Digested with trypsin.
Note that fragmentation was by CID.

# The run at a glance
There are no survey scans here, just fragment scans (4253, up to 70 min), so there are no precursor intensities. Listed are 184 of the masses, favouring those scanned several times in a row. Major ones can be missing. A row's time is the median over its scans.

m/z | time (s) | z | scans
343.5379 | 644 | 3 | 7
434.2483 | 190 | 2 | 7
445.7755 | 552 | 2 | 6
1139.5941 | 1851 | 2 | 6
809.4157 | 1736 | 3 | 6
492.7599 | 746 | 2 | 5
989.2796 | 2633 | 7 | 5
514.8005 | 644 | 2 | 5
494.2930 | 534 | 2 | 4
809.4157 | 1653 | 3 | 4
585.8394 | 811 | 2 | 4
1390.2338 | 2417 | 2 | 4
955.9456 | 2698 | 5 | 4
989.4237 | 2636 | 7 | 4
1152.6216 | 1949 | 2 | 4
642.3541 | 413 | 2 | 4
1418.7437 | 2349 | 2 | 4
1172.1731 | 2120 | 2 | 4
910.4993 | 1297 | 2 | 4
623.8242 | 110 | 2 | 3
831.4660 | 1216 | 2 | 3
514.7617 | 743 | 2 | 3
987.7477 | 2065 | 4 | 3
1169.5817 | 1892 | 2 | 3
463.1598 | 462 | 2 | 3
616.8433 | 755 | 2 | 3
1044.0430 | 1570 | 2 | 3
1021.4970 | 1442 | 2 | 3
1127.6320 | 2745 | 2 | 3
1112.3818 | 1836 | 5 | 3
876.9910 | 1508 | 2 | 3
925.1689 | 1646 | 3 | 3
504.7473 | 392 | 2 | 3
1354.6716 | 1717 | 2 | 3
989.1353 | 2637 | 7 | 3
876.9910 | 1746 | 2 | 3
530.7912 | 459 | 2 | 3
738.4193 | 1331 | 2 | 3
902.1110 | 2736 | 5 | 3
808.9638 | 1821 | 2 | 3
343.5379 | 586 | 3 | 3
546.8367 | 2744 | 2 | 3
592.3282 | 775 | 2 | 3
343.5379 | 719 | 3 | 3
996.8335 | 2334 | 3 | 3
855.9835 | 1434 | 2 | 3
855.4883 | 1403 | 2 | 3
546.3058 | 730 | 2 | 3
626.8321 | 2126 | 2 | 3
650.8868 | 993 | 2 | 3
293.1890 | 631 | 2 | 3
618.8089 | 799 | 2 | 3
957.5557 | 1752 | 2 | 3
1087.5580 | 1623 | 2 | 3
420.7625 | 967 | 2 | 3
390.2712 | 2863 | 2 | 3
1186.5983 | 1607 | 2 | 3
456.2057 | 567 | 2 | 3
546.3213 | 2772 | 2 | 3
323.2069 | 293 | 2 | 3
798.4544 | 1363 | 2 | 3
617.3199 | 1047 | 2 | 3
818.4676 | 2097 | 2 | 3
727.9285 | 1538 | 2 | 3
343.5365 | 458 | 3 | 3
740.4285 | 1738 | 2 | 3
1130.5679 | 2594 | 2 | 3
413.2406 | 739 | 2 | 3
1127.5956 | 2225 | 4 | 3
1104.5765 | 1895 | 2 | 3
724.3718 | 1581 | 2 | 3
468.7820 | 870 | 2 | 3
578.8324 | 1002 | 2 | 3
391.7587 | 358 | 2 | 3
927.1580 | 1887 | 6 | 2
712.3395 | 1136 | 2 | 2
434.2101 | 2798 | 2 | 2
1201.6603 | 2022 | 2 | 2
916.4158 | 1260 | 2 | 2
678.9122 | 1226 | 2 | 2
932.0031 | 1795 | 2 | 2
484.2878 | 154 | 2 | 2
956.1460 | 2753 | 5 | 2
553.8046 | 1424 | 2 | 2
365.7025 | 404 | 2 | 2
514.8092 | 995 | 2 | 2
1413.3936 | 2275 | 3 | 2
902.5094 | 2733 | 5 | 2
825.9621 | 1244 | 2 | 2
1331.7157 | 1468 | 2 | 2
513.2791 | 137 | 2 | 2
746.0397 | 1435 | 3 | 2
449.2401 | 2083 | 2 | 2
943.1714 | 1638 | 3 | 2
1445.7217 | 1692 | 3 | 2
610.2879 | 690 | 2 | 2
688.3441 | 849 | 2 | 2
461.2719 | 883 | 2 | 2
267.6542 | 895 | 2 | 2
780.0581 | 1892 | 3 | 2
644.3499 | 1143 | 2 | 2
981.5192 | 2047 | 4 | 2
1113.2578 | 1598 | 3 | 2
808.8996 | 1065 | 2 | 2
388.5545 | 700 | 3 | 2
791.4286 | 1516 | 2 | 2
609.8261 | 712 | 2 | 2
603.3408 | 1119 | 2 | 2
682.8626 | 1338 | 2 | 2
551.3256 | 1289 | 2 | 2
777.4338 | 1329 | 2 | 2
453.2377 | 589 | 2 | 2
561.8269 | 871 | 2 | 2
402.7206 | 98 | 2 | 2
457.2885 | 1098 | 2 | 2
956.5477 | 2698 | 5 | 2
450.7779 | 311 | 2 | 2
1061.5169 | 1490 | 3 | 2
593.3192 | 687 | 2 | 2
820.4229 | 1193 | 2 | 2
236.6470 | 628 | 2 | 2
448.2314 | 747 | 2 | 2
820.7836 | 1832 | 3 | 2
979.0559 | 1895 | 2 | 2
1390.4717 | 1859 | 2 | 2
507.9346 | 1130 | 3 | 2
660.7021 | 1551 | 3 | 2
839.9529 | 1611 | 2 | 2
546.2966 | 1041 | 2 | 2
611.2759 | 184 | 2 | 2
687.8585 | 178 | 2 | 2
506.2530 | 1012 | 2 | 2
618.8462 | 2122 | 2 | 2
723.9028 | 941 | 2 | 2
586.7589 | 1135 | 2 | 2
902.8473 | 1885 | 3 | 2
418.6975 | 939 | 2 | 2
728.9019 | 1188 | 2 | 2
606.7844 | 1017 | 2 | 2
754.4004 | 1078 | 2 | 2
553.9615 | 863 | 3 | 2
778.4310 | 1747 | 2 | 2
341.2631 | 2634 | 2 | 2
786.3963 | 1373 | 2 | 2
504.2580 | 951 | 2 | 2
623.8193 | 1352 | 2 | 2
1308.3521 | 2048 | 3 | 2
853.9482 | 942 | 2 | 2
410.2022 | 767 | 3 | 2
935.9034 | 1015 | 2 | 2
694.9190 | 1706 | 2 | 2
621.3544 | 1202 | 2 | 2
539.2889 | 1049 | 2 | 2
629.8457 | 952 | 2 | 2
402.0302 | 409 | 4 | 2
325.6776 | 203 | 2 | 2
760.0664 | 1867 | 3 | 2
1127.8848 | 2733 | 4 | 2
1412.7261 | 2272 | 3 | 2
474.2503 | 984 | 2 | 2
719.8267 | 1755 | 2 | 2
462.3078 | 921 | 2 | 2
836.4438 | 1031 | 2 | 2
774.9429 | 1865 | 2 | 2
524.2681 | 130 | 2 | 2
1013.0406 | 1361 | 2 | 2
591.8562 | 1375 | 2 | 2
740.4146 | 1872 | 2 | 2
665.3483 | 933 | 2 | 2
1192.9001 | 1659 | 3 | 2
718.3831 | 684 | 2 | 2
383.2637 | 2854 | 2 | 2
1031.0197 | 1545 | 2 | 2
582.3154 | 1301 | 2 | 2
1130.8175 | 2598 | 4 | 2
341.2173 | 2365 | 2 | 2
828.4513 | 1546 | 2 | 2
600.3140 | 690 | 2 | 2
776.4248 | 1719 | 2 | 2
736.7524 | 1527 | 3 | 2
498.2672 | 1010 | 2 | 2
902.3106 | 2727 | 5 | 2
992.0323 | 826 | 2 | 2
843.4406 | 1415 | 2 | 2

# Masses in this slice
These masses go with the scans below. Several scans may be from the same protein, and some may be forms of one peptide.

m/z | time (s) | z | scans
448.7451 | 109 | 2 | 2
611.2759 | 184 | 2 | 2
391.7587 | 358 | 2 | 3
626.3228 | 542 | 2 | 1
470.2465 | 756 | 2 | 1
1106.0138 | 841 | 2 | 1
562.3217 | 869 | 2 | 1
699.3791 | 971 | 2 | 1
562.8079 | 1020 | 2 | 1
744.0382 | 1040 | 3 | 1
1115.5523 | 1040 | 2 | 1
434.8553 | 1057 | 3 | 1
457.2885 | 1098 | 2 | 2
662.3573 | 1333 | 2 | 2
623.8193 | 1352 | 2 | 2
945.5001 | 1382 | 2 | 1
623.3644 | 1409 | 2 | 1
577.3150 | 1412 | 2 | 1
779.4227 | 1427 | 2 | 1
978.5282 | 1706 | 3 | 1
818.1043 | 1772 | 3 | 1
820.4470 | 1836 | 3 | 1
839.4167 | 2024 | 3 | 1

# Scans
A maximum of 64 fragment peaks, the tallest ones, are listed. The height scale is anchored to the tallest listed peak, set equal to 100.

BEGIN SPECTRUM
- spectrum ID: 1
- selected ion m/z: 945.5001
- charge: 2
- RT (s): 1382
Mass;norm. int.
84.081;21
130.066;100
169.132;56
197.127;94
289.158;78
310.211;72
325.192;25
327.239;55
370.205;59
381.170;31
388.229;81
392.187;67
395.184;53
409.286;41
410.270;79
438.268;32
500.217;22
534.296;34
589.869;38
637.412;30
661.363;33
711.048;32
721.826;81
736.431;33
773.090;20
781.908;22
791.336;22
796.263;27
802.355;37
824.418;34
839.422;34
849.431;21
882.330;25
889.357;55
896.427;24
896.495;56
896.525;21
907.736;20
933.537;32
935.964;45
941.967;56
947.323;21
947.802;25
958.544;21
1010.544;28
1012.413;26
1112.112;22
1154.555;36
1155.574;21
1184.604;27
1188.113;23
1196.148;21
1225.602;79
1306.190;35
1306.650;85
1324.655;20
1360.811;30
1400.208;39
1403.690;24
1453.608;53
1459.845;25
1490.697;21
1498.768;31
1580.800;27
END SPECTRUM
Assigned peaks:
  289.16 y2
  388.23 y3
  661.36 y6
  824.42 y7
  1154.56 y10
  1225.60 y11
  1324.66 y12
  1580.80 y14
  197.13 b2
  310.21 b3
  438.27 b4
  736.43 b7
  1403.69 b13
  1306.65 y12-H2O
  169.13 a2
  370.21 internal LQQ
Match: PVLQQVAC(cam)LGYSSVVNR (confidence 0.99)

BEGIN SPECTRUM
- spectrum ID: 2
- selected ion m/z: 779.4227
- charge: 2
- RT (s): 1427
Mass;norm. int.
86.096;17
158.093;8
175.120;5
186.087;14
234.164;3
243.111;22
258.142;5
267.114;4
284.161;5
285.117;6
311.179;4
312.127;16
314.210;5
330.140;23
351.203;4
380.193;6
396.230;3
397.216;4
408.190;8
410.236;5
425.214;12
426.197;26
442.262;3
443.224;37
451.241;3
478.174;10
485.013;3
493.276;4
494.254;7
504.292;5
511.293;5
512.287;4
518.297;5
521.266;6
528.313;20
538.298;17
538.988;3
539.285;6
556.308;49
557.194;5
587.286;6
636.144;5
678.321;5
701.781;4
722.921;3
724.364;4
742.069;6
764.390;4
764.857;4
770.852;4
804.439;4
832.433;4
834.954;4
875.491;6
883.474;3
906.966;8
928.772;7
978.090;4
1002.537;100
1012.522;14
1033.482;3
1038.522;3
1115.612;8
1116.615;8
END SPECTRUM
Assigned peaks:
  175.12 y1
  804.44 y7
  1002.54 y9
  1115.61 y10
  186.09 b2
  243.11 b3
  330.14 b4
  443.22 b5
  556.31 b6
  312.13 b4-H2O
  425.21 b5-H2O
  426.20 b5-NH3
  538.30 b6-H2O
  539.29 b6-NH3
  1038.52 b11-NH3
  158.09 a2
  528.31 a6
  258.14 internal GSL
  587.29 internal PTMAVS
  86.10 imm. L/I
  1116.62 y10 M+1
Match: NAGSLIPTMAVSQLR (confidence 0.99)

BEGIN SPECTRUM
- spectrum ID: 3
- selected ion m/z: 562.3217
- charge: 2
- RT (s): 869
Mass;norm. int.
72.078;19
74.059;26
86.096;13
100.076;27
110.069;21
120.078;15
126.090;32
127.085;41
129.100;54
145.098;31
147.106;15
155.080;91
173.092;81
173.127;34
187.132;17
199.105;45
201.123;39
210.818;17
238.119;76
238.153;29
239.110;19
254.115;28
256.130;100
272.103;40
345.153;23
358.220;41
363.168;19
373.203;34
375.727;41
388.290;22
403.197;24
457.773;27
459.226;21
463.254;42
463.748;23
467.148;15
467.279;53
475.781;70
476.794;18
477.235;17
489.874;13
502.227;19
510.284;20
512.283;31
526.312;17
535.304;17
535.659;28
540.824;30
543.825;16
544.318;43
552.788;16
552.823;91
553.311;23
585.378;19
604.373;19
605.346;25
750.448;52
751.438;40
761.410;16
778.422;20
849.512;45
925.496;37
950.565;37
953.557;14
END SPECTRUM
Assigned peaks:
  388.29 y3
  750.45 y6
  375.73 y6^2
  849.51 y7
  950.57 y8
  475.78 y8^2
  526.31 y9^2
  173.09 b2
  373.20 b4
  129.10 y1-H2O
  585.38 y5-H2O
  467.28 y8-NH3^2
  155.08 b2-H2O
  256.13 b3-H2O
  145.10 a2
  552.82 p-H2O^2
  553.31 p-NH3^2
  173.13 internal TV-CO
  201.12 internal TV
  345.15 internal FNT-H2O
  363.17 internal FNT
  72.08 imm. V
  74.06 imm. T
  86.10 imm. L/I
  120.08 imm. F
Match: ATTVFNTLKK as its M+1 isotope (confidence 0.35)

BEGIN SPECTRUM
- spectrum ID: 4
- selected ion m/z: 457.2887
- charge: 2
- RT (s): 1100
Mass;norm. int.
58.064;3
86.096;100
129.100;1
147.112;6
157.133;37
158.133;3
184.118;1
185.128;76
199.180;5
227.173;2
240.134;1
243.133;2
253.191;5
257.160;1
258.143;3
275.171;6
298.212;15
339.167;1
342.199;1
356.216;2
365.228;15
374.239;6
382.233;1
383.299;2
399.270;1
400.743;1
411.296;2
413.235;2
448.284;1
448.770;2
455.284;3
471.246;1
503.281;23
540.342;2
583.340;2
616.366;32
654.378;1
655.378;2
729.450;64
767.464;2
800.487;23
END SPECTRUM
Assigned peaks:
  147.11 y1
  275.17 y2
  374.24 y3
  503.28 y4
  616.37 y5
  729.45 y6
  365.23 y6^2
  800.49 y7
  400.74 y7^2
  185.13 b2
  298.21 b3
  411.30 b4
  540.34 b5
  767.46 b7
  129.10 y1-H2O
  257.16 y2-H2O
  258.14 y2-NH3
  157.13 a2
  383.30 a4
  448.28 p-H2O^2
  243.13 internal IE
  342.20 internal IEV
  356.22 internal LIE
  455.28 internal LIEV
  86.10 imm. L/I
Match: LALIEVQK (confidence 0.99)

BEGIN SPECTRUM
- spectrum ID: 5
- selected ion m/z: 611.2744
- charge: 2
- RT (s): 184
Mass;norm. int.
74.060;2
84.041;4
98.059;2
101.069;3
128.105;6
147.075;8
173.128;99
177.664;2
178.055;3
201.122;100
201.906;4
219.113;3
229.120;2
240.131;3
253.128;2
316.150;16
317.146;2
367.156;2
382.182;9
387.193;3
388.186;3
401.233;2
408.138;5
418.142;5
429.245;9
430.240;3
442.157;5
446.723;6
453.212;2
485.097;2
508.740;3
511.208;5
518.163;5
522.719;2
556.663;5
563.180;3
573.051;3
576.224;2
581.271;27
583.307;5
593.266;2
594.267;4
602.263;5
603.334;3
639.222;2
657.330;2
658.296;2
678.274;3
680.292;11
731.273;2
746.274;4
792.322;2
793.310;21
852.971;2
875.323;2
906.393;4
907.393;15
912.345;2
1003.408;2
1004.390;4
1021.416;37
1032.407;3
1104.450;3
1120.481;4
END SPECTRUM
Assigned peaks:
  678.27 y5
  793.31 y6
  906.39 y7
  1021.42 y8
  511.21 y8^2
  1120.48 y9
  201.12 b2
  316.15 b3
  658.30 b6
  1003.41 y8-H2O
  1004.39 y8-NH3
  74.06 a1
  173.13 a2
  602.26 p-H2O^2
  518.16 internal N(deam)NC(cam)Q
  101.07 imm. Q
Match: TVDLN(deam)NC(cam)QEK (confidence 0.80) or TVDLNN(deam)C(cam)QEK (confidence 0.15)
Positional isomers that this scan does not fully resolve.

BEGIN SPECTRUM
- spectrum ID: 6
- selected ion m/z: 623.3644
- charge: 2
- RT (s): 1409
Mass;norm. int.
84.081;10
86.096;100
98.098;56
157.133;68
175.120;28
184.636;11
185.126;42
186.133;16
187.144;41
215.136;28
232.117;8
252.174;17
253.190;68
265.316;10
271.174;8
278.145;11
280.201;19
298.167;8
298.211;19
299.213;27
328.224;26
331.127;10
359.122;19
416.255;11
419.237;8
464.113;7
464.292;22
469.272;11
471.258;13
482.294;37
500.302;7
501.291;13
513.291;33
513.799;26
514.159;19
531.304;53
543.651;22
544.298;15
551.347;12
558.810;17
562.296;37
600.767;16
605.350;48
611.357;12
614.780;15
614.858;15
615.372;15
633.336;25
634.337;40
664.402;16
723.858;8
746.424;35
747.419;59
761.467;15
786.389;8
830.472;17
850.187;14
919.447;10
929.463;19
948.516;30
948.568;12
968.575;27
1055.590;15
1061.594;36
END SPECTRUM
Assigned peaks:
  562.30 y5
  633.34 y6
  746.42 y7
  948.52 y9
  1061.59 y10
  531.30 y10^2
  185.13 b2
  298.21 b3
  500.30 b5
  968.58 b10
  280.20 b3-H2O
  482.29 b5-H2O
  157.13 a2
  614.86 p-NH3^2
  328.22 internal LIT
  84.08 imm. K-NH3
  86.10 imm. L/I
Match: ALITTIANVAMK (confidence 0.99)

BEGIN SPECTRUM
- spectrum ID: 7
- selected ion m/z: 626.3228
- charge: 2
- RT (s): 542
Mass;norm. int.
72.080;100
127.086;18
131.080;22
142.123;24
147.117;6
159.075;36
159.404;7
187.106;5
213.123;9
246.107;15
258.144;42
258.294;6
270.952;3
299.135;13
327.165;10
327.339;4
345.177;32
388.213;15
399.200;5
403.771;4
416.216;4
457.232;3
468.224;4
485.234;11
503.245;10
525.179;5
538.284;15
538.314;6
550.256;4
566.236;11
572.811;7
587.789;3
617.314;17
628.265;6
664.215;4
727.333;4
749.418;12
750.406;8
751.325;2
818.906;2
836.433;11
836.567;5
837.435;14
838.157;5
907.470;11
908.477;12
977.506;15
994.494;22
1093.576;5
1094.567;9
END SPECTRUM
Assigned peaks:
  749.42 y7
  836.43 y8
  907.47 y9
  994.49 y10
  1093.58 y11
  159.08 b2
  258.14 b3
  345.18 b4
  416.22 b5
  503.25 b6
  538.28 y11-H2O^2
  327.17 b4-H2O
  485.23 b6-H2O
  131.08 a2
  617.31 p-H2O^2
  187.11 internal VS
  246.11 internal SAS
  72.08 imm. V
  908.48 y9 M+1
Match: SAVSASGTTETLK (confidence 0.75)

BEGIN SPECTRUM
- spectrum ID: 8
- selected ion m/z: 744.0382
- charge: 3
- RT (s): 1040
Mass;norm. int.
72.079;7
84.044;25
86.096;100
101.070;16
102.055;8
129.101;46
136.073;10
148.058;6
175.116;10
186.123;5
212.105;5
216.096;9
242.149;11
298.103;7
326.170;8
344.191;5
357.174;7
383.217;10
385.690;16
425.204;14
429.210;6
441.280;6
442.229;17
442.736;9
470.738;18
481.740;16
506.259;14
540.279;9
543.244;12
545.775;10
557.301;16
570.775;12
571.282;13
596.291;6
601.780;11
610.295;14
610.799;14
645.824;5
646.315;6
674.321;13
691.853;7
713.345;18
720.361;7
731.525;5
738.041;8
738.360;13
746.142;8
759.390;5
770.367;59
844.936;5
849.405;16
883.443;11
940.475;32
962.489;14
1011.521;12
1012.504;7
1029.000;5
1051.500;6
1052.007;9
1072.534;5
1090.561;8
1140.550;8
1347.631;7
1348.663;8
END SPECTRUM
Assigned peaks:
  175.12 y1
  383.22 y3
  543.24 y4
  713.35 y6
  357.17 y6^2
  770.37 y7
  385.69 y7^2
  883.44 y8
  442.23 y8^2
  940.48 y9
  470.74 y9^2
  1011.52 y10
  506.26 y10^2
  1140.55 y11
  570.78 y11^2
  1051.50 y19^2
  344.19 b3
  557.30 b5
  720.36 b6
  849.41 b7
  425.20 b7^2
  962.49 b8
  481.74 b8^2
  1090.56 b9
  545.78 b9^2
  610.30 b10^2
  645.82 b11^2
  1347.63 b12
  674.32 b12^2
  759.39 b14^2
  540.28 b5-NH3
  1072.53 b9-H2O
  601.78 b10-NH3^2
  738.04 p-H2O^3
  738.36 p-NH3^3
  216.10 internal SQ
  242.15 internal LQ
  72.08 imm. V
  84.04 imm. E-H2O
  86.10 imm. L/I
  101.07 imm. Q
  102.06 imm. E
  136.07 imm. Y
  610.80 b10^2 M+1
  1052.01 y19^2 M+1
Match: KSQNVYELQEAGIGGIC(cam)HAR (confidence 0.99)

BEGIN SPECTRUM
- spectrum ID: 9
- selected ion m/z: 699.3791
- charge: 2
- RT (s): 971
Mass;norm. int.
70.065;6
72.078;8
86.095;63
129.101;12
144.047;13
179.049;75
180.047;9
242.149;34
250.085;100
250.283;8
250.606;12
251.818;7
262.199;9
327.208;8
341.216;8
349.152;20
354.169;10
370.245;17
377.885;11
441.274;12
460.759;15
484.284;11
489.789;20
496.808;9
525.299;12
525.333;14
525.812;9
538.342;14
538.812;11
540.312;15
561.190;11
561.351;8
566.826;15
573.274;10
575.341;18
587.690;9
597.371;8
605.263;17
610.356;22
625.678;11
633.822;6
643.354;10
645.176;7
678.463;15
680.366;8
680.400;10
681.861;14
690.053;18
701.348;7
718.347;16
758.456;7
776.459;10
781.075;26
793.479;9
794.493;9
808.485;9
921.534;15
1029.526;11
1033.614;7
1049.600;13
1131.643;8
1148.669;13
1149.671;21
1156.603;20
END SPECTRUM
Assigned peaks:
  179.05 y1
  250.09 y2
  349.15 y3
  605.26 y5
  718.35 y6
  1156.60 y10
  242.15 b2
  370.25 b3
  484.28 b4
  680.40 b6
  793.48 b7
  921.53 b8
  1049.60 b9
  525.30 b9^2
  1148.67 b10
  610.36 b11^2
  776.46 b7-NH3
  1131.64 b10-NH3
  341.22 internal VLQ
  70.07 imm. P
  72.08 imm. V
  86.10 imm. L/I
Match: IQKNPVLQQVAC(cam) (confidence 0.99)

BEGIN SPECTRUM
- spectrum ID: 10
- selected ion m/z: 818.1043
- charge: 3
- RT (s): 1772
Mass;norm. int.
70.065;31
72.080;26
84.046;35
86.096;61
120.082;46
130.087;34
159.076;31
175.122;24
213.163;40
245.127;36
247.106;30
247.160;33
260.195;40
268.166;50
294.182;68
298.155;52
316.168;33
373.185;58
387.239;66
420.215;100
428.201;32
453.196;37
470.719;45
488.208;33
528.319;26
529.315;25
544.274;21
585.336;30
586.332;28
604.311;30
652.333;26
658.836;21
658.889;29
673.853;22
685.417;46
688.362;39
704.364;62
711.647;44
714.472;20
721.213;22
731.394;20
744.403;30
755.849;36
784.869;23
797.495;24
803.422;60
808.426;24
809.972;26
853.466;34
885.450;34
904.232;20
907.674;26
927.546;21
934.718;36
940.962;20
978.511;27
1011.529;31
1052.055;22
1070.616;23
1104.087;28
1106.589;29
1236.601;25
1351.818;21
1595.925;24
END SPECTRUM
Assigned peaks:
  175.12 y1
  704.36 y6
  803.42 y7
  1236.60 y11
  245.13 b2
  373.19 b3
  585.34 b5
  797.50 b7
  755.85 y14-NH3^2
  70.07 imm. P
  72.08 imm. V
  86.10 imm. L/I
  120.08 imm. F
Match: PFQLVVLGASGFTGQFVTEEVAR (confidence 0.85)

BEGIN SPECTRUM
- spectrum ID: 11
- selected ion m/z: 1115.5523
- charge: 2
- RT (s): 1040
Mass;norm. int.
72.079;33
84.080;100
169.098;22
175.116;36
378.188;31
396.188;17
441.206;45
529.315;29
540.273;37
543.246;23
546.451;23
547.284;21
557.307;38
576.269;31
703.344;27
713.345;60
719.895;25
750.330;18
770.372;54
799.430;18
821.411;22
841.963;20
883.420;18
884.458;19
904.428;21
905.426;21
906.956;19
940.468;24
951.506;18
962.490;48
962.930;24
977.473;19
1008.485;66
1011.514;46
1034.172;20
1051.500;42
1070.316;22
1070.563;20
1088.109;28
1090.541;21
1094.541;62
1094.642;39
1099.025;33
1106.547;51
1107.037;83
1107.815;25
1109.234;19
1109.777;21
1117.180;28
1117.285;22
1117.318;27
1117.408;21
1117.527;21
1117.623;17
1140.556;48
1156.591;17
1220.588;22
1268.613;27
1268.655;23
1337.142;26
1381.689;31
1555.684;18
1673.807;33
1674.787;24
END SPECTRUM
The same neutral mass as scan 8, in a different charge state and at about the same time. Shared peaks include that scan's y1, y4, y6, y7, y9, y10, y11 and y19^2.
Assigned peaks:
  175.12 y1
  543.25 y4
  713.35 y6
  770.37 y7
  940.47 y9
  1011.51 y10
  1140.56 y11
  1268.61 y12
  1381.69 y13
  1673.81 y15
  1051.50 y19^2
  557.31 b5
  962.49 b8
  1090.54 b9
  441.21 b4-NH3
  540.27 b5-NH3
  703.34 b6-NH3
  1106.55 p-H2O^2
  1107.04 p-NH3^2
  72.08 imm. V
  84.08 imm. K-NH3
Match: KSQNVYELQEAGIGGIC(cam)HAR (confidence 0.99)

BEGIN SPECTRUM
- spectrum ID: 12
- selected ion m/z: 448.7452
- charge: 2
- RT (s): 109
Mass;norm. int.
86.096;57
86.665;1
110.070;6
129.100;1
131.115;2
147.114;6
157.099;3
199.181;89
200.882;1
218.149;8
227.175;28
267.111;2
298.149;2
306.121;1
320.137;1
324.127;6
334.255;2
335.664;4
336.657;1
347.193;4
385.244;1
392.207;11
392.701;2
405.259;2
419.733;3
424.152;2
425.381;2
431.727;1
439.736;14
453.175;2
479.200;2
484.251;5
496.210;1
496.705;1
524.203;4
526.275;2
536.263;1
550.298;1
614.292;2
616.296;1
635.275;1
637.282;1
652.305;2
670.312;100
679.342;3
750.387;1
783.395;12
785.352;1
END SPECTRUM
Assigned peaks:
  147.11 y1
  218.15 y2
  347.19 y3
  484.25 y4
  670.31 y6
  335.66 y6^2
  783.40 y7
  392.21 y7^2
  227.18 b2
  550.30 b5
  679.34 b6
  750.39 b7
  298.15 y5-H2O^2
  652.31 y6-H2O
  199.18 a2
  439.74 p-H2O^2
  267.11 internal EH
  453.18 internal GEHE
  86.10 imm. L/I
  110.07 imm. H
Match: LIGEHEAK (confidence 0.99)

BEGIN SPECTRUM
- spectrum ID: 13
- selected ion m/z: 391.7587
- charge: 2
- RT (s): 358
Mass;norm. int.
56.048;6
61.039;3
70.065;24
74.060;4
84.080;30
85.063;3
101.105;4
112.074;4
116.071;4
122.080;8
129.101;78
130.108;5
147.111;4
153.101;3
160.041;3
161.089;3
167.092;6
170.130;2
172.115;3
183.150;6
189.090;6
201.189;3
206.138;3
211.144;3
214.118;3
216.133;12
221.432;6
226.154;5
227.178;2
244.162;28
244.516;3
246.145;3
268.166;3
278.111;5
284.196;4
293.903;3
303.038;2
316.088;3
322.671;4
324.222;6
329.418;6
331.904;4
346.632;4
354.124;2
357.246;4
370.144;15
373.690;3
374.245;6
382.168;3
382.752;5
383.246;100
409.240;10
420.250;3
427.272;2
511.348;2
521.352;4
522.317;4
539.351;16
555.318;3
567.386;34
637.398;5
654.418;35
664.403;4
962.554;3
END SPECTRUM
Assigned peaks:
  147.11 y1
  244.16 y2
  357.25 y3
  567.39 y5
  284.20 y5^2
  654.42 y6
  216.13 b2
  539.35 b5
  129.10 y1-H2O
  226.15 y2-H2O
  637.40 y6-NH3
  409.24 b4-NH3
  521.35 b5-H2O
  522.32 b5-NH3
  101.11 a1
  382.75 p-H2O^2
  383.25 p-NH3^2
  183.15 internal PI-CO
  211.14 internal PI
  70.07 imm. P
  84.08 imm. K-NH3
Match: KSPILPK (confidence 0.95)

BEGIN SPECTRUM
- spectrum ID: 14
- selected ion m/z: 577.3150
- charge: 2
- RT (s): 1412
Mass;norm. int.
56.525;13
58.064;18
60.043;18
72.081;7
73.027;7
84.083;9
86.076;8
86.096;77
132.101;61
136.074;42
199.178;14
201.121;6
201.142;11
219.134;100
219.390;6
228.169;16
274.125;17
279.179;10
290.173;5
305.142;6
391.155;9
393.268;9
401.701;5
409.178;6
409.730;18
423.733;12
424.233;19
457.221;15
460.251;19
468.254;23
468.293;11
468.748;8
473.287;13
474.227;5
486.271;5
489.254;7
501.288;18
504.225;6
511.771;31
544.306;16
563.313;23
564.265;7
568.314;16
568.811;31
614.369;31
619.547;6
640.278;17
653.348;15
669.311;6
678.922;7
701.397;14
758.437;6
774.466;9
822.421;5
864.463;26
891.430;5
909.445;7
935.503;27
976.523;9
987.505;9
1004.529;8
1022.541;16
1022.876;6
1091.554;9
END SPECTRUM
Assigned peaks:
  132.10 y1
  219.13 y2
  290.17 y3
  653.35 y6
  228.17 b2
  501.29 b4
  614.37 b5
  701.40 b6
  864.46 b7
  935.50 b8
  468.25 b8^2
  1022.54 b9
  511.77 b9^2
  201.12 y2-H2O
  423.73 b7-H2O^2
  1004.53 b9-H2O
  568.31 p-H2O^2
  568.81 p-NH3^2
  486.27 internal VC(cam)LL
  60.04 imm. S
  72.08 imm. V
  86.10 imm. L/I
  136.07 imm. Y
Match: KVC(cam)LLSYASL (confidence 0.99)

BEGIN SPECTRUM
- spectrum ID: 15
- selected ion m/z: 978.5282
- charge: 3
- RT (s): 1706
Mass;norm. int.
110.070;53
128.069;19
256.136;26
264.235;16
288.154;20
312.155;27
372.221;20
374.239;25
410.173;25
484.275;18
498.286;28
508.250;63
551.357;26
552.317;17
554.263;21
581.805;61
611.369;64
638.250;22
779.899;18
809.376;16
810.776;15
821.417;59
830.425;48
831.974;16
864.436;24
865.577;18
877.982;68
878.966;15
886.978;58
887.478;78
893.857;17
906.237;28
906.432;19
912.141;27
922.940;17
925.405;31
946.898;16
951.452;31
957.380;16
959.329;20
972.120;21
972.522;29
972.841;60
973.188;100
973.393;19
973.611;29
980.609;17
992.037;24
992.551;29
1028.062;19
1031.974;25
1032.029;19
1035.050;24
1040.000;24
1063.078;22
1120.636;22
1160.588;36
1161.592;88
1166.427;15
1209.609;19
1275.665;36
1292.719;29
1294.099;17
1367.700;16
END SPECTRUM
Assigned peaks:
  809.38 y7
  951.45 y9
  1161.59 y11
  821.42 y15^2
  288.15 b3
  1292.72 b12
  830.43 b15^2
  886.98 b16^2
  992.04 b18^2
  1063.08 b20^2
  484.28 b5-H2O
  877.98 b16-H2O^2
  972.52 p-H2O^3
  972.84 p-NH3^3
  110.07 imm. H
  887.48 b16^2 M+1
Match: TVSLTLHLLQADEHTLPIAADLMTSSR (confidence 0.55)

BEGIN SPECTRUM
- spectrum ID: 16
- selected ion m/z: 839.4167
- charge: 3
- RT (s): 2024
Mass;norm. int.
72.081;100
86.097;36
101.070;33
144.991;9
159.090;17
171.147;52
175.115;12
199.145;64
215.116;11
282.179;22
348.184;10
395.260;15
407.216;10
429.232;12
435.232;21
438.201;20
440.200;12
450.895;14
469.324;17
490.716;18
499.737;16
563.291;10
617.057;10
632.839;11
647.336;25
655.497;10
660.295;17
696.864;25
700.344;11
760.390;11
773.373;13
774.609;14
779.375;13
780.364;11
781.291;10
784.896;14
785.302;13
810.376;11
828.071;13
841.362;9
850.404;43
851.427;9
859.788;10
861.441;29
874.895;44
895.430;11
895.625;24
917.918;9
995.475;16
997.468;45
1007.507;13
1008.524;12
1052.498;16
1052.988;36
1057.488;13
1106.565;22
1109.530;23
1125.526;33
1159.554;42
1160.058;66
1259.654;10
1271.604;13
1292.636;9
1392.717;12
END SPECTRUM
Assigned peaks:
  175.12 y1
  435.23 y3
  563.29 y4
  779.38 y6
  850.40 y7
  997.47 y8
  1125.53 y9
  1052.50 y17^2
  1159.55 y19^2
  773.37 y19^3
  199.15 b2
  1007.51 b9
  1106.57 b10
  1292.64 b11
  282.18 b3-H2O
  395.26 b4-H2O
  171.15 a2
  429.23 internal IESV
  72.08 imm. V
  86.10 imm. L/I
  101.07 imm. Q
  159.09 imm. W
  1160.06 y19^2 M+1
Match: VVTLDQIESVWVQFASEQPYR with a sodium ion in place of a proton (+21.982 Da); the site is not settled (confidence 0.90)

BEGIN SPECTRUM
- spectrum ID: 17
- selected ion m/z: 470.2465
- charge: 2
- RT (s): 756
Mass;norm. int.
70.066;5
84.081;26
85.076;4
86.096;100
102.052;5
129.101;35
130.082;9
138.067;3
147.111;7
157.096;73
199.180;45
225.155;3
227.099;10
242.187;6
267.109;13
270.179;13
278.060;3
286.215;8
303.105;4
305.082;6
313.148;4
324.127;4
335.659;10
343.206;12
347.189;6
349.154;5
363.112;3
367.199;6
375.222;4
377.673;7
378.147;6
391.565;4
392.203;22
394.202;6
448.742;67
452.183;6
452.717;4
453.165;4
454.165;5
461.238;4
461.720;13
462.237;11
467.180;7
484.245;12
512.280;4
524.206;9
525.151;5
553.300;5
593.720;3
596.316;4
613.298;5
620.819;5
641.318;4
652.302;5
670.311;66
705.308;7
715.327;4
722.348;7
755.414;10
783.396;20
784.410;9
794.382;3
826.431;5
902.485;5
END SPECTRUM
Compared with scan 12, this peptide measures about 43.00 Da heavier. The peaks in common include that scan's y1, y3, y4, y6, y6^2, y7 and y7^2. Moved by the same mass: that scan's b2 to 270.18, b6 to 722.35.
Assigned peaks:
  147.11 y1
  347.19 y3
  484.25 y4
  613.30 y5
  670.31 y6
  335.66 y6^2
  783.40 y7
  392.20 y7^2
  157.10 b1
  270.18 b2
  722.35 b6
  652.30 y6-H2O
  129.10 a1
  242.19 a2
  461.24 p-H2O^2
  267.11 internal EH
  324.13 internal GEH
  84.08 imm. K-NH3
  86.10 imm. L/I
Match: (carb)-LIGEHEAK (confidence 0.80)

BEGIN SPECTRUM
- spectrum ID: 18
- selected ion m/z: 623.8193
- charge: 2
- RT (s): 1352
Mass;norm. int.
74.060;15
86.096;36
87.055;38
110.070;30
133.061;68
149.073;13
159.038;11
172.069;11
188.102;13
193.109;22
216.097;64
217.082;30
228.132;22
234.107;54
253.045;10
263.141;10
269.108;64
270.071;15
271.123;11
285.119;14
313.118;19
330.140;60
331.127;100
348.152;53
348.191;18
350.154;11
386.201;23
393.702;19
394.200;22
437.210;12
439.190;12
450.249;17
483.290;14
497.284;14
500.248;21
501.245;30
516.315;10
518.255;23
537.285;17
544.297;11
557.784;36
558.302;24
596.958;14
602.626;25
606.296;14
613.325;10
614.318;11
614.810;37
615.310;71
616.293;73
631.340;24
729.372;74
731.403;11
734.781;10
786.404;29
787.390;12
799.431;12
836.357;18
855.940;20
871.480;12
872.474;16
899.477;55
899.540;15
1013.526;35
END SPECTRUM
Assigned peaks:
  133.06 y1
  234.11 y2
  348.15 y3
  518.26 y5
  631.34 y6
  269.11 b2
  616.29 b5
  729.37 b6
  786.40 b7
  393.70 b7^2
  899.48 b8
  450.25 b8^2
  1013.53 b9
  557.78 b10^2
  216.10 y2-H2O
  217.08 y2-NH3
  330.14 y3-H2O
  331.13 y3-NH3
  500.25 y5-H2O
  613.33 y6-H2O
  614.32 y6-NH3
  614.81 p-H2O^2
  615.31 p-NH3^2
  228.13 internal IN
  348.19 internal TFV
  386.20 internal GINT
  74.06 imm. T
  86.10 imm. L/I
  87.06 imm. N
  110.07 imm. H
Match: HMTFVIGINTN (confidence 0.99)

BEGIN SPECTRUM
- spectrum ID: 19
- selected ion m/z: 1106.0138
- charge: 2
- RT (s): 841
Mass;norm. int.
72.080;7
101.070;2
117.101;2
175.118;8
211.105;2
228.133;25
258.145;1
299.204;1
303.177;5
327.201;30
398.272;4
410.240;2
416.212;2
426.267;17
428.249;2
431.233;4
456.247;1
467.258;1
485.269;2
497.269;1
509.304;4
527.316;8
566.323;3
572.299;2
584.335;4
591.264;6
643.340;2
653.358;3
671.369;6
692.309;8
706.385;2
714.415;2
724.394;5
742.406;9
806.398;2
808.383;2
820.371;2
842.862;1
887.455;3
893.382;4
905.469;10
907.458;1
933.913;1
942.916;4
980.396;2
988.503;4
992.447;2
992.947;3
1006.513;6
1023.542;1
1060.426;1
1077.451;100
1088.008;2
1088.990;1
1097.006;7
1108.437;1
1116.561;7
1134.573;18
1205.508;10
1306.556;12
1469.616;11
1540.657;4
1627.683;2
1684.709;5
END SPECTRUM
Assigned peaks:
  175.12 y1
  303.18 y2
  431.23 y3
  591.26 y4
  692.31 y5
  820.37 y6
  980.40 y7
  1077.45 y8
  1205.51 y9
  1306.56 y10
  1469.62 y11
  1540.66 y12
  1627.68 y13
  1684.71 y14
  842.86 y14^2
  893.38 y15^2
  942.92 y16^2
  992.45 y17^2
  228.13 b2
  327.20 b3
  426.27 b4
  527.32 b5
  584.34 b6
  671.37 b7
  742.41 b8
  905.47 b9
  1006.51 b10
  1134.57 b11
  1060.43 y8-NH3
  933.91 y16-H2O^2
  211.11 b2-NH3
  509.30 b5-H2O
  566.32 b6-H2O
  653.36 b7-H2O
  724.39 b8-H2O
  887.46 b9-H2O
  988.50 b10-H2O
  1116.56 b11-H2O
  299.20 a3
  398.27 a4
  714.42 a8
  1097.01 p-H2O^2
  258.15 internal VTG
  428.25 internal QVVT
  72.08 imm. V
  101.07 imm. Q
  992.95 y17^2 M+1
Match: VQVVTGSAYTQPC(cam)QTC(cam)QQR (confidence 0.99)

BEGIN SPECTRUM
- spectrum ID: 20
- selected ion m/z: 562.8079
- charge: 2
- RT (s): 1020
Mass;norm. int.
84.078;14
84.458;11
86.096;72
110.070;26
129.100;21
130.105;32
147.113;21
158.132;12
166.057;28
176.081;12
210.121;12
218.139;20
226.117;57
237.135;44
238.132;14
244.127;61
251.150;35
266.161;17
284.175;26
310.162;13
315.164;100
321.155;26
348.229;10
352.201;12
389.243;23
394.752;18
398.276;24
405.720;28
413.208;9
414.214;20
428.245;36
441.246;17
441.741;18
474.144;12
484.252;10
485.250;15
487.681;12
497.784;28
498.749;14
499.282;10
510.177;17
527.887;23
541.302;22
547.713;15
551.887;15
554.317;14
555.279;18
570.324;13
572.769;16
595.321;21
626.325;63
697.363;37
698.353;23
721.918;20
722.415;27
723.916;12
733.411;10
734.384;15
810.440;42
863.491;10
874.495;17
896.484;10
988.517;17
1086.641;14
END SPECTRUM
Assigned peaks:
  147.11 y1
  284.18 y2
  413.21 y3
  484.25 y4
  555.28 y5
  626.33 y6
  697.36 y7
  810.44 y8
  405.72 y8^2
  441.25 y9^2
  497.78 y10^2
  244.13 b2
  315.16 b3
  428.25 b4
  499.28 b5
  570.32 b6
  129.10 y1-H2O
  266.16 y2-H2O
  226.12 b2-H2O
  86.10 imm. L/I
  110.07 imm. H
Match: (carb)-SLALAAAAEHK (confidence 0.90)

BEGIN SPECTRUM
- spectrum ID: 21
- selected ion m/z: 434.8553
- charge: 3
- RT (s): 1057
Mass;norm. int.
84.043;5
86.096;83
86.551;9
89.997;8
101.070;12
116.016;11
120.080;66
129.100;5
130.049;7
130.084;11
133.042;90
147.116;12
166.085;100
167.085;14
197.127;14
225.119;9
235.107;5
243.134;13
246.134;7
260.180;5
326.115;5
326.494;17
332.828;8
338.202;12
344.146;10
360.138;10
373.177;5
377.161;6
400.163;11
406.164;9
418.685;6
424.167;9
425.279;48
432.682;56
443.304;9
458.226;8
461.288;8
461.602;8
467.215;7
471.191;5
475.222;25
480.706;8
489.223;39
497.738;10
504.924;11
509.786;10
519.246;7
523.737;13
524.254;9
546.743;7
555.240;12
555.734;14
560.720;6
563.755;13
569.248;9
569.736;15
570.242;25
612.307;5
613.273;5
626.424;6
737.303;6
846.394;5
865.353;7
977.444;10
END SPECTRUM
Assigned peaks:
  166.09 y1
  326.12 y2
  406.16 b3
  519.25 b4
  432.68 b7^2
  977.44 b8
  489.22 b8^2
  424.17 b7-NH3^2
  480.71 b8-NH3^2
  560.72 b9-NH3^2
  84.04 imm. Q-NH3
  86.10 imm. L/I
  101.07 imm. Q
  120.08 imm. F
  133.04 imm. C(cam)
Match: MHHIGC(cam)QLC(cam)F (confidence 0.98)

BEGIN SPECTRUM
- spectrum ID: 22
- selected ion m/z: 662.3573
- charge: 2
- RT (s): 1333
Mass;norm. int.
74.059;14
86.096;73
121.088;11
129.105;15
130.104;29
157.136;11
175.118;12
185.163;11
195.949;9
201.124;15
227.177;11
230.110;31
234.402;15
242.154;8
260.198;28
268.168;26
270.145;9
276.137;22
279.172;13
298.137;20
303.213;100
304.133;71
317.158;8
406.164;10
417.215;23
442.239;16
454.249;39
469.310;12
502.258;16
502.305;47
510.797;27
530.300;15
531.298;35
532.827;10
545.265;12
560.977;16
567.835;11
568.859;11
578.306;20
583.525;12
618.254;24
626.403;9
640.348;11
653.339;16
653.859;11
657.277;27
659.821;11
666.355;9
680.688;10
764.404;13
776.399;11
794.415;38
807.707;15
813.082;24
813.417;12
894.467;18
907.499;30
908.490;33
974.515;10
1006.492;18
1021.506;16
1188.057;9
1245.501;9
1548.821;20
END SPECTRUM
Assigned peaks:
  175.12 y1
  303.21 y2
  666.36 y5
  794.42 y6
  907.50 y7
  454.25 y7^2
  510.80 y8^2
  304.13 b3
  417.22 b4
  530.30 b5
  1021.51 b9
  502.26 y4-NH3
  776.40 y6-H2O
  640.35 b6-H2O
  276.14 a3
  502.31 a5
  74.06 imm. T
  86.10 imm. L/I
Match: SCLLLQFTDKR (confidence 0.98)

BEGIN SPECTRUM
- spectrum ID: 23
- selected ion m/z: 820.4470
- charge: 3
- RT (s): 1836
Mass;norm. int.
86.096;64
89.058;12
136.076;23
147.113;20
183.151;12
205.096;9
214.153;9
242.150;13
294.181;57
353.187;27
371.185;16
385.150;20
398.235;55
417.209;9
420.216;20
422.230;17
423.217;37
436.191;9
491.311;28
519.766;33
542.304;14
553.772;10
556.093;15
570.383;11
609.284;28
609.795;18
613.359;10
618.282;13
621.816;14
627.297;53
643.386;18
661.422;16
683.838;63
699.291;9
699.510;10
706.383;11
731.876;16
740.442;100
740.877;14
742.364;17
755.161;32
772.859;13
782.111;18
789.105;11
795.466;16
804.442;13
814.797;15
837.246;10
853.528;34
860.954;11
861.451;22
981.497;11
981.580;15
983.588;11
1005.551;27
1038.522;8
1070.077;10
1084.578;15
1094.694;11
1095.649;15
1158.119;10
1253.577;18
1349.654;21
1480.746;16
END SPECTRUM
Assigned peaks: -
Match: unidentified

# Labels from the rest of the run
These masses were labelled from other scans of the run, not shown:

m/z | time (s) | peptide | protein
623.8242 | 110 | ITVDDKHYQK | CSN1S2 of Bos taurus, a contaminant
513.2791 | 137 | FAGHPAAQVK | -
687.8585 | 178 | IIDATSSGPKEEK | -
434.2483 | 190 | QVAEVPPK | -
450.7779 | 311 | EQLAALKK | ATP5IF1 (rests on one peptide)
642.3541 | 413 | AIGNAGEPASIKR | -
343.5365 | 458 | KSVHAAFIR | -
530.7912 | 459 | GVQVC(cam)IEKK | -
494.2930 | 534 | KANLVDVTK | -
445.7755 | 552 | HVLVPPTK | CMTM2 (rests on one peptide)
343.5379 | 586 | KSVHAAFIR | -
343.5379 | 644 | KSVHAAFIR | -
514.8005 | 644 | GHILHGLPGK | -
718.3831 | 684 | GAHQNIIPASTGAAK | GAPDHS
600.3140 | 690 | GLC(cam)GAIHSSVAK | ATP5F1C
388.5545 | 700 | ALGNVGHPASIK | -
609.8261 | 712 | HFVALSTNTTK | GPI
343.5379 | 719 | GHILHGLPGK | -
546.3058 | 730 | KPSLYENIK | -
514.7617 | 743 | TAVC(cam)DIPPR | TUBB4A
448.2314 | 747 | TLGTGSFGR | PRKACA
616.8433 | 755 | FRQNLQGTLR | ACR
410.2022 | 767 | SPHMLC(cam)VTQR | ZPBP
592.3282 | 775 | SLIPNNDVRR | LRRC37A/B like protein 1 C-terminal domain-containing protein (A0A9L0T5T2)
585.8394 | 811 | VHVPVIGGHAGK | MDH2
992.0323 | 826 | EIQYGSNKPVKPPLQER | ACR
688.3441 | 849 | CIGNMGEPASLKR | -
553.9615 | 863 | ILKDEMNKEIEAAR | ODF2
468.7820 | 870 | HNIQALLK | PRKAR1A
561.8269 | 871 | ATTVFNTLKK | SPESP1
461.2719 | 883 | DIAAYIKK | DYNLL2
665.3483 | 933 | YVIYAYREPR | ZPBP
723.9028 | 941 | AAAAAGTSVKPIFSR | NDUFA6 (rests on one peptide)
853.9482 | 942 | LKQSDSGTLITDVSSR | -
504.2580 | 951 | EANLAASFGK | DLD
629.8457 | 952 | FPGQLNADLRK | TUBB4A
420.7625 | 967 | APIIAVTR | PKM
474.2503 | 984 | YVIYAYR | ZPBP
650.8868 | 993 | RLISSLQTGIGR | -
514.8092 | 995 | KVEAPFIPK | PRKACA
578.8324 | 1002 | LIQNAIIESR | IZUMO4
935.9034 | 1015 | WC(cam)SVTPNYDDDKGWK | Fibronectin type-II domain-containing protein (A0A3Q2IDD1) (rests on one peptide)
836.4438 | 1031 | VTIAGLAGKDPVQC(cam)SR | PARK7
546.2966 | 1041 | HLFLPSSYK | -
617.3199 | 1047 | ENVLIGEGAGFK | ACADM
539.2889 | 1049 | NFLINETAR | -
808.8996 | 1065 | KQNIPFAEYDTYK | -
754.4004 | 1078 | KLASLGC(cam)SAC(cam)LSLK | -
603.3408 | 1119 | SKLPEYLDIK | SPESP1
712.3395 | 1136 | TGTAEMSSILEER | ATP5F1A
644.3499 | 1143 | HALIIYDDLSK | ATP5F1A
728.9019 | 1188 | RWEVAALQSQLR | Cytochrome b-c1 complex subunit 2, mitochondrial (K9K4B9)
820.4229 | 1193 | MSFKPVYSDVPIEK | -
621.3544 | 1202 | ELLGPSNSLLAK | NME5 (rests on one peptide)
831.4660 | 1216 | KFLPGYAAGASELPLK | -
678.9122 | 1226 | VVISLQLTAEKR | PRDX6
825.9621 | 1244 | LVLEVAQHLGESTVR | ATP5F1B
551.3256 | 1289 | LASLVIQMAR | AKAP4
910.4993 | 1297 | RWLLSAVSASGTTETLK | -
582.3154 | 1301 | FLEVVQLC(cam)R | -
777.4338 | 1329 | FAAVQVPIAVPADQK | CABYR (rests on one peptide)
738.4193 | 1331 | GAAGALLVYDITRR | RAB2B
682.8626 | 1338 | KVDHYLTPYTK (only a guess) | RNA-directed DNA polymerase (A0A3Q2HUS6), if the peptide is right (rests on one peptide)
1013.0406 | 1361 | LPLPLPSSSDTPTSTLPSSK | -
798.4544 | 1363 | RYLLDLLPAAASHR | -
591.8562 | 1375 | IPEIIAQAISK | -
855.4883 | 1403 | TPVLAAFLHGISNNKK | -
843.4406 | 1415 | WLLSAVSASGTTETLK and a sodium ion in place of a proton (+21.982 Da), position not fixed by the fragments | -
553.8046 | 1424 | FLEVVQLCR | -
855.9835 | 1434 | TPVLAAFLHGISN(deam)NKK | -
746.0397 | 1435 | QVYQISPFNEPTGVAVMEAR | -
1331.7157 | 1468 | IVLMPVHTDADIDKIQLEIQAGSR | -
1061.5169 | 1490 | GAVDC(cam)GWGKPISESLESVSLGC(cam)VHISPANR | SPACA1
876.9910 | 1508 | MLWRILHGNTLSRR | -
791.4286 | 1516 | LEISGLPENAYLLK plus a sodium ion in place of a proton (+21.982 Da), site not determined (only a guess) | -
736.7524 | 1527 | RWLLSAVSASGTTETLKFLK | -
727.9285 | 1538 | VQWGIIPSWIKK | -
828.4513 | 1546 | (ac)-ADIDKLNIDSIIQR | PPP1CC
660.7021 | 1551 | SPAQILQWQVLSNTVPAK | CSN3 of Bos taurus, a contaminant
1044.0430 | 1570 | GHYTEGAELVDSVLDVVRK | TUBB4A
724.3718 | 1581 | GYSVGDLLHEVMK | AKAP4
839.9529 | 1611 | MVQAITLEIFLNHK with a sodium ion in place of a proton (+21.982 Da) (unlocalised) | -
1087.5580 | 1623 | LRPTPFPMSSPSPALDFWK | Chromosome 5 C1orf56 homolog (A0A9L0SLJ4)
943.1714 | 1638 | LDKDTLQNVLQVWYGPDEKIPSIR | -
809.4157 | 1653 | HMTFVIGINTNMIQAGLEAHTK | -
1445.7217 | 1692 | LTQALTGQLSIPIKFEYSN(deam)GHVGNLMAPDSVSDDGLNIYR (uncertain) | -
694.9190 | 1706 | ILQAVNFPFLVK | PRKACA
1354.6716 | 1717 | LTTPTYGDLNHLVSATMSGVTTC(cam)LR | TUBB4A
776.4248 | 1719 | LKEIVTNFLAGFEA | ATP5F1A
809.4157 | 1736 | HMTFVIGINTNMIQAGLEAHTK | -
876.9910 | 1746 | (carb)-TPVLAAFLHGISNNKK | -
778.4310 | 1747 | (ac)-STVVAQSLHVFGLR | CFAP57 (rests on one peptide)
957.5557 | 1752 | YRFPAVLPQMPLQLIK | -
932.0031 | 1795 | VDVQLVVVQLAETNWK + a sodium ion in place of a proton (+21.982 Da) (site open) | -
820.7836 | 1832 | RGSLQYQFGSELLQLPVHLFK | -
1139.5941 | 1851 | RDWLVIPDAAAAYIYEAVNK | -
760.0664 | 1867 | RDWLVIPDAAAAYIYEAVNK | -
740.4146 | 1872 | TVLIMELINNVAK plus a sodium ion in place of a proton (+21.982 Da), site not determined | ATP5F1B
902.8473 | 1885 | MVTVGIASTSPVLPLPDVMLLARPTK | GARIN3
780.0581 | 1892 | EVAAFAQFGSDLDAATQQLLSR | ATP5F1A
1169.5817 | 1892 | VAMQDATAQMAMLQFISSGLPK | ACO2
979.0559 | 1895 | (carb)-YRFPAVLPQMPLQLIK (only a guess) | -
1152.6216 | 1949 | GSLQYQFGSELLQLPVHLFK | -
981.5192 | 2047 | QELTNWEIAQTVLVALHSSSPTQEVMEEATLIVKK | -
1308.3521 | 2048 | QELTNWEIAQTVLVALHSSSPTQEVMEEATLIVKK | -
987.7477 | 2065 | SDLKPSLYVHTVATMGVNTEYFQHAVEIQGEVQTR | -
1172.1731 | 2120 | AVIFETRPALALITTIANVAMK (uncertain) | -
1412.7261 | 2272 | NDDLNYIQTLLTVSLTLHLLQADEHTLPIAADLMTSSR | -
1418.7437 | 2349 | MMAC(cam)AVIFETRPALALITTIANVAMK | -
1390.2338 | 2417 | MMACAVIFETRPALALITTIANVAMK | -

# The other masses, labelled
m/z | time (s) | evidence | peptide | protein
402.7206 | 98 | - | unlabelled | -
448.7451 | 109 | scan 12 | LIGEHEAK | -
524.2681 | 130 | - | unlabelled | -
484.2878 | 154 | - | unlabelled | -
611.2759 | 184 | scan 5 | TVDLN(deam)NC(cam)QEK (site uncertain) | -
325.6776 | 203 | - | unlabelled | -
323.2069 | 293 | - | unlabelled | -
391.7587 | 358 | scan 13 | KSPILPK | -
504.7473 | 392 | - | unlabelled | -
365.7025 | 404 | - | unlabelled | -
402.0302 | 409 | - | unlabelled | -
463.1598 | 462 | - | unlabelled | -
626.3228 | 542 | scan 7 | SAVSASGTTETLK (uncertain) | -
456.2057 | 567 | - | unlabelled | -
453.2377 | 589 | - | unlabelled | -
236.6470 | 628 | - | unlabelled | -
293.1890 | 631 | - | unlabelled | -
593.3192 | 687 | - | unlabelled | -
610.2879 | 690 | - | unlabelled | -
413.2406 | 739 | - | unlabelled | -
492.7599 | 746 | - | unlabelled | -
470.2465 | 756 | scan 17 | (carb)-LIGEHEAK (uncertain) | -
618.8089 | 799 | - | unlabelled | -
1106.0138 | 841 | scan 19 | VQVVTGSAYTQPC(cam)QTC(cam)QQR | -
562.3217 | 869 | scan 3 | ATTVFNTLKK as its M+1 isotope (only a guess) | SPESP1, if the peptide is right
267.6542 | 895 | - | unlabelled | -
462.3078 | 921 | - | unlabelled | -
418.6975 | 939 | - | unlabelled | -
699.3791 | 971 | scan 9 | IQKNPVLQQVAC(cam) | -
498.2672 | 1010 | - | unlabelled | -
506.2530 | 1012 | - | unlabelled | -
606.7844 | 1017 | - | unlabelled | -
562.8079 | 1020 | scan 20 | (carb)-SLALAAAAEHK | SPESP1
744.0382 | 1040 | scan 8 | KSQNVYELQEAGIGGIC(cam)HAR | -
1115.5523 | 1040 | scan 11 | KSQNVYELQEAGIGGIC(cam)HAR | -
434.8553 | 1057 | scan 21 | MHHIGC(cam)QLC(cam)F | -
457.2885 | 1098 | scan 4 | LALIEVQK | -
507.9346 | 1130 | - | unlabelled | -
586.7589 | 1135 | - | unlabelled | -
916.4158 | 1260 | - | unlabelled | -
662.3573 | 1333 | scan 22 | SCLLLQFTDKR | RAB2B
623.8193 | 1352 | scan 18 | HMTFVIGINTN | -
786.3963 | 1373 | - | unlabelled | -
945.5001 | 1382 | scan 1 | PVLQQVAC(cam)LGYSSVVNR | -
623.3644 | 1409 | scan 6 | ALITTIANVAMK | -
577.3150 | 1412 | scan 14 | KVC(cam)LLSYASL | -
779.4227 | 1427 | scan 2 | NAGSLIPTMAVSQLR | -
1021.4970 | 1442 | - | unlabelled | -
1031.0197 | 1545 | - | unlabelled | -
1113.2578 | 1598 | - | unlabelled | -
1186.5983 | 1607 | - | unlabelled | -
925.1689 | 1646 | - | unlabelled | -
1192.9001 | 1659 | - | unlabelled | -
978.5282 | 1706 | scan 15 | TVSLTLHLLQADEHTLPIAADLMTSSR (uncertain) | -
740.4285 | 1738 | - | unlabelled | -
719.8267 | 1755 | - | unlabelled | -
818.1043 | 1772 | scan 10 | PFQLVVLGASGFTGQFVTEEVAR | SCCPDH
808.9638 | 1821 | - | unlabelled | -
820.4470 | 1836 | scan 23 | unlabelled | -
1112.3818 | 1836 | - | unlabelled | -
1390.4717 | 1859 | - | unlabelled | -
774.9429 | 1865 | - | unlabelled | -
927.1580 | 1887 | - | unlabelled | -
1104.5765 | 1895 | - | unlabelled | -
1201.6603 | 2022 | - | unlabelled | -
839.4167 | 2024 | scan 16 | VVTLDQIESVWVQFASEQPYR and a sodium ion in place of a proton (+21.982 Da), position not fixed by the fragments | -
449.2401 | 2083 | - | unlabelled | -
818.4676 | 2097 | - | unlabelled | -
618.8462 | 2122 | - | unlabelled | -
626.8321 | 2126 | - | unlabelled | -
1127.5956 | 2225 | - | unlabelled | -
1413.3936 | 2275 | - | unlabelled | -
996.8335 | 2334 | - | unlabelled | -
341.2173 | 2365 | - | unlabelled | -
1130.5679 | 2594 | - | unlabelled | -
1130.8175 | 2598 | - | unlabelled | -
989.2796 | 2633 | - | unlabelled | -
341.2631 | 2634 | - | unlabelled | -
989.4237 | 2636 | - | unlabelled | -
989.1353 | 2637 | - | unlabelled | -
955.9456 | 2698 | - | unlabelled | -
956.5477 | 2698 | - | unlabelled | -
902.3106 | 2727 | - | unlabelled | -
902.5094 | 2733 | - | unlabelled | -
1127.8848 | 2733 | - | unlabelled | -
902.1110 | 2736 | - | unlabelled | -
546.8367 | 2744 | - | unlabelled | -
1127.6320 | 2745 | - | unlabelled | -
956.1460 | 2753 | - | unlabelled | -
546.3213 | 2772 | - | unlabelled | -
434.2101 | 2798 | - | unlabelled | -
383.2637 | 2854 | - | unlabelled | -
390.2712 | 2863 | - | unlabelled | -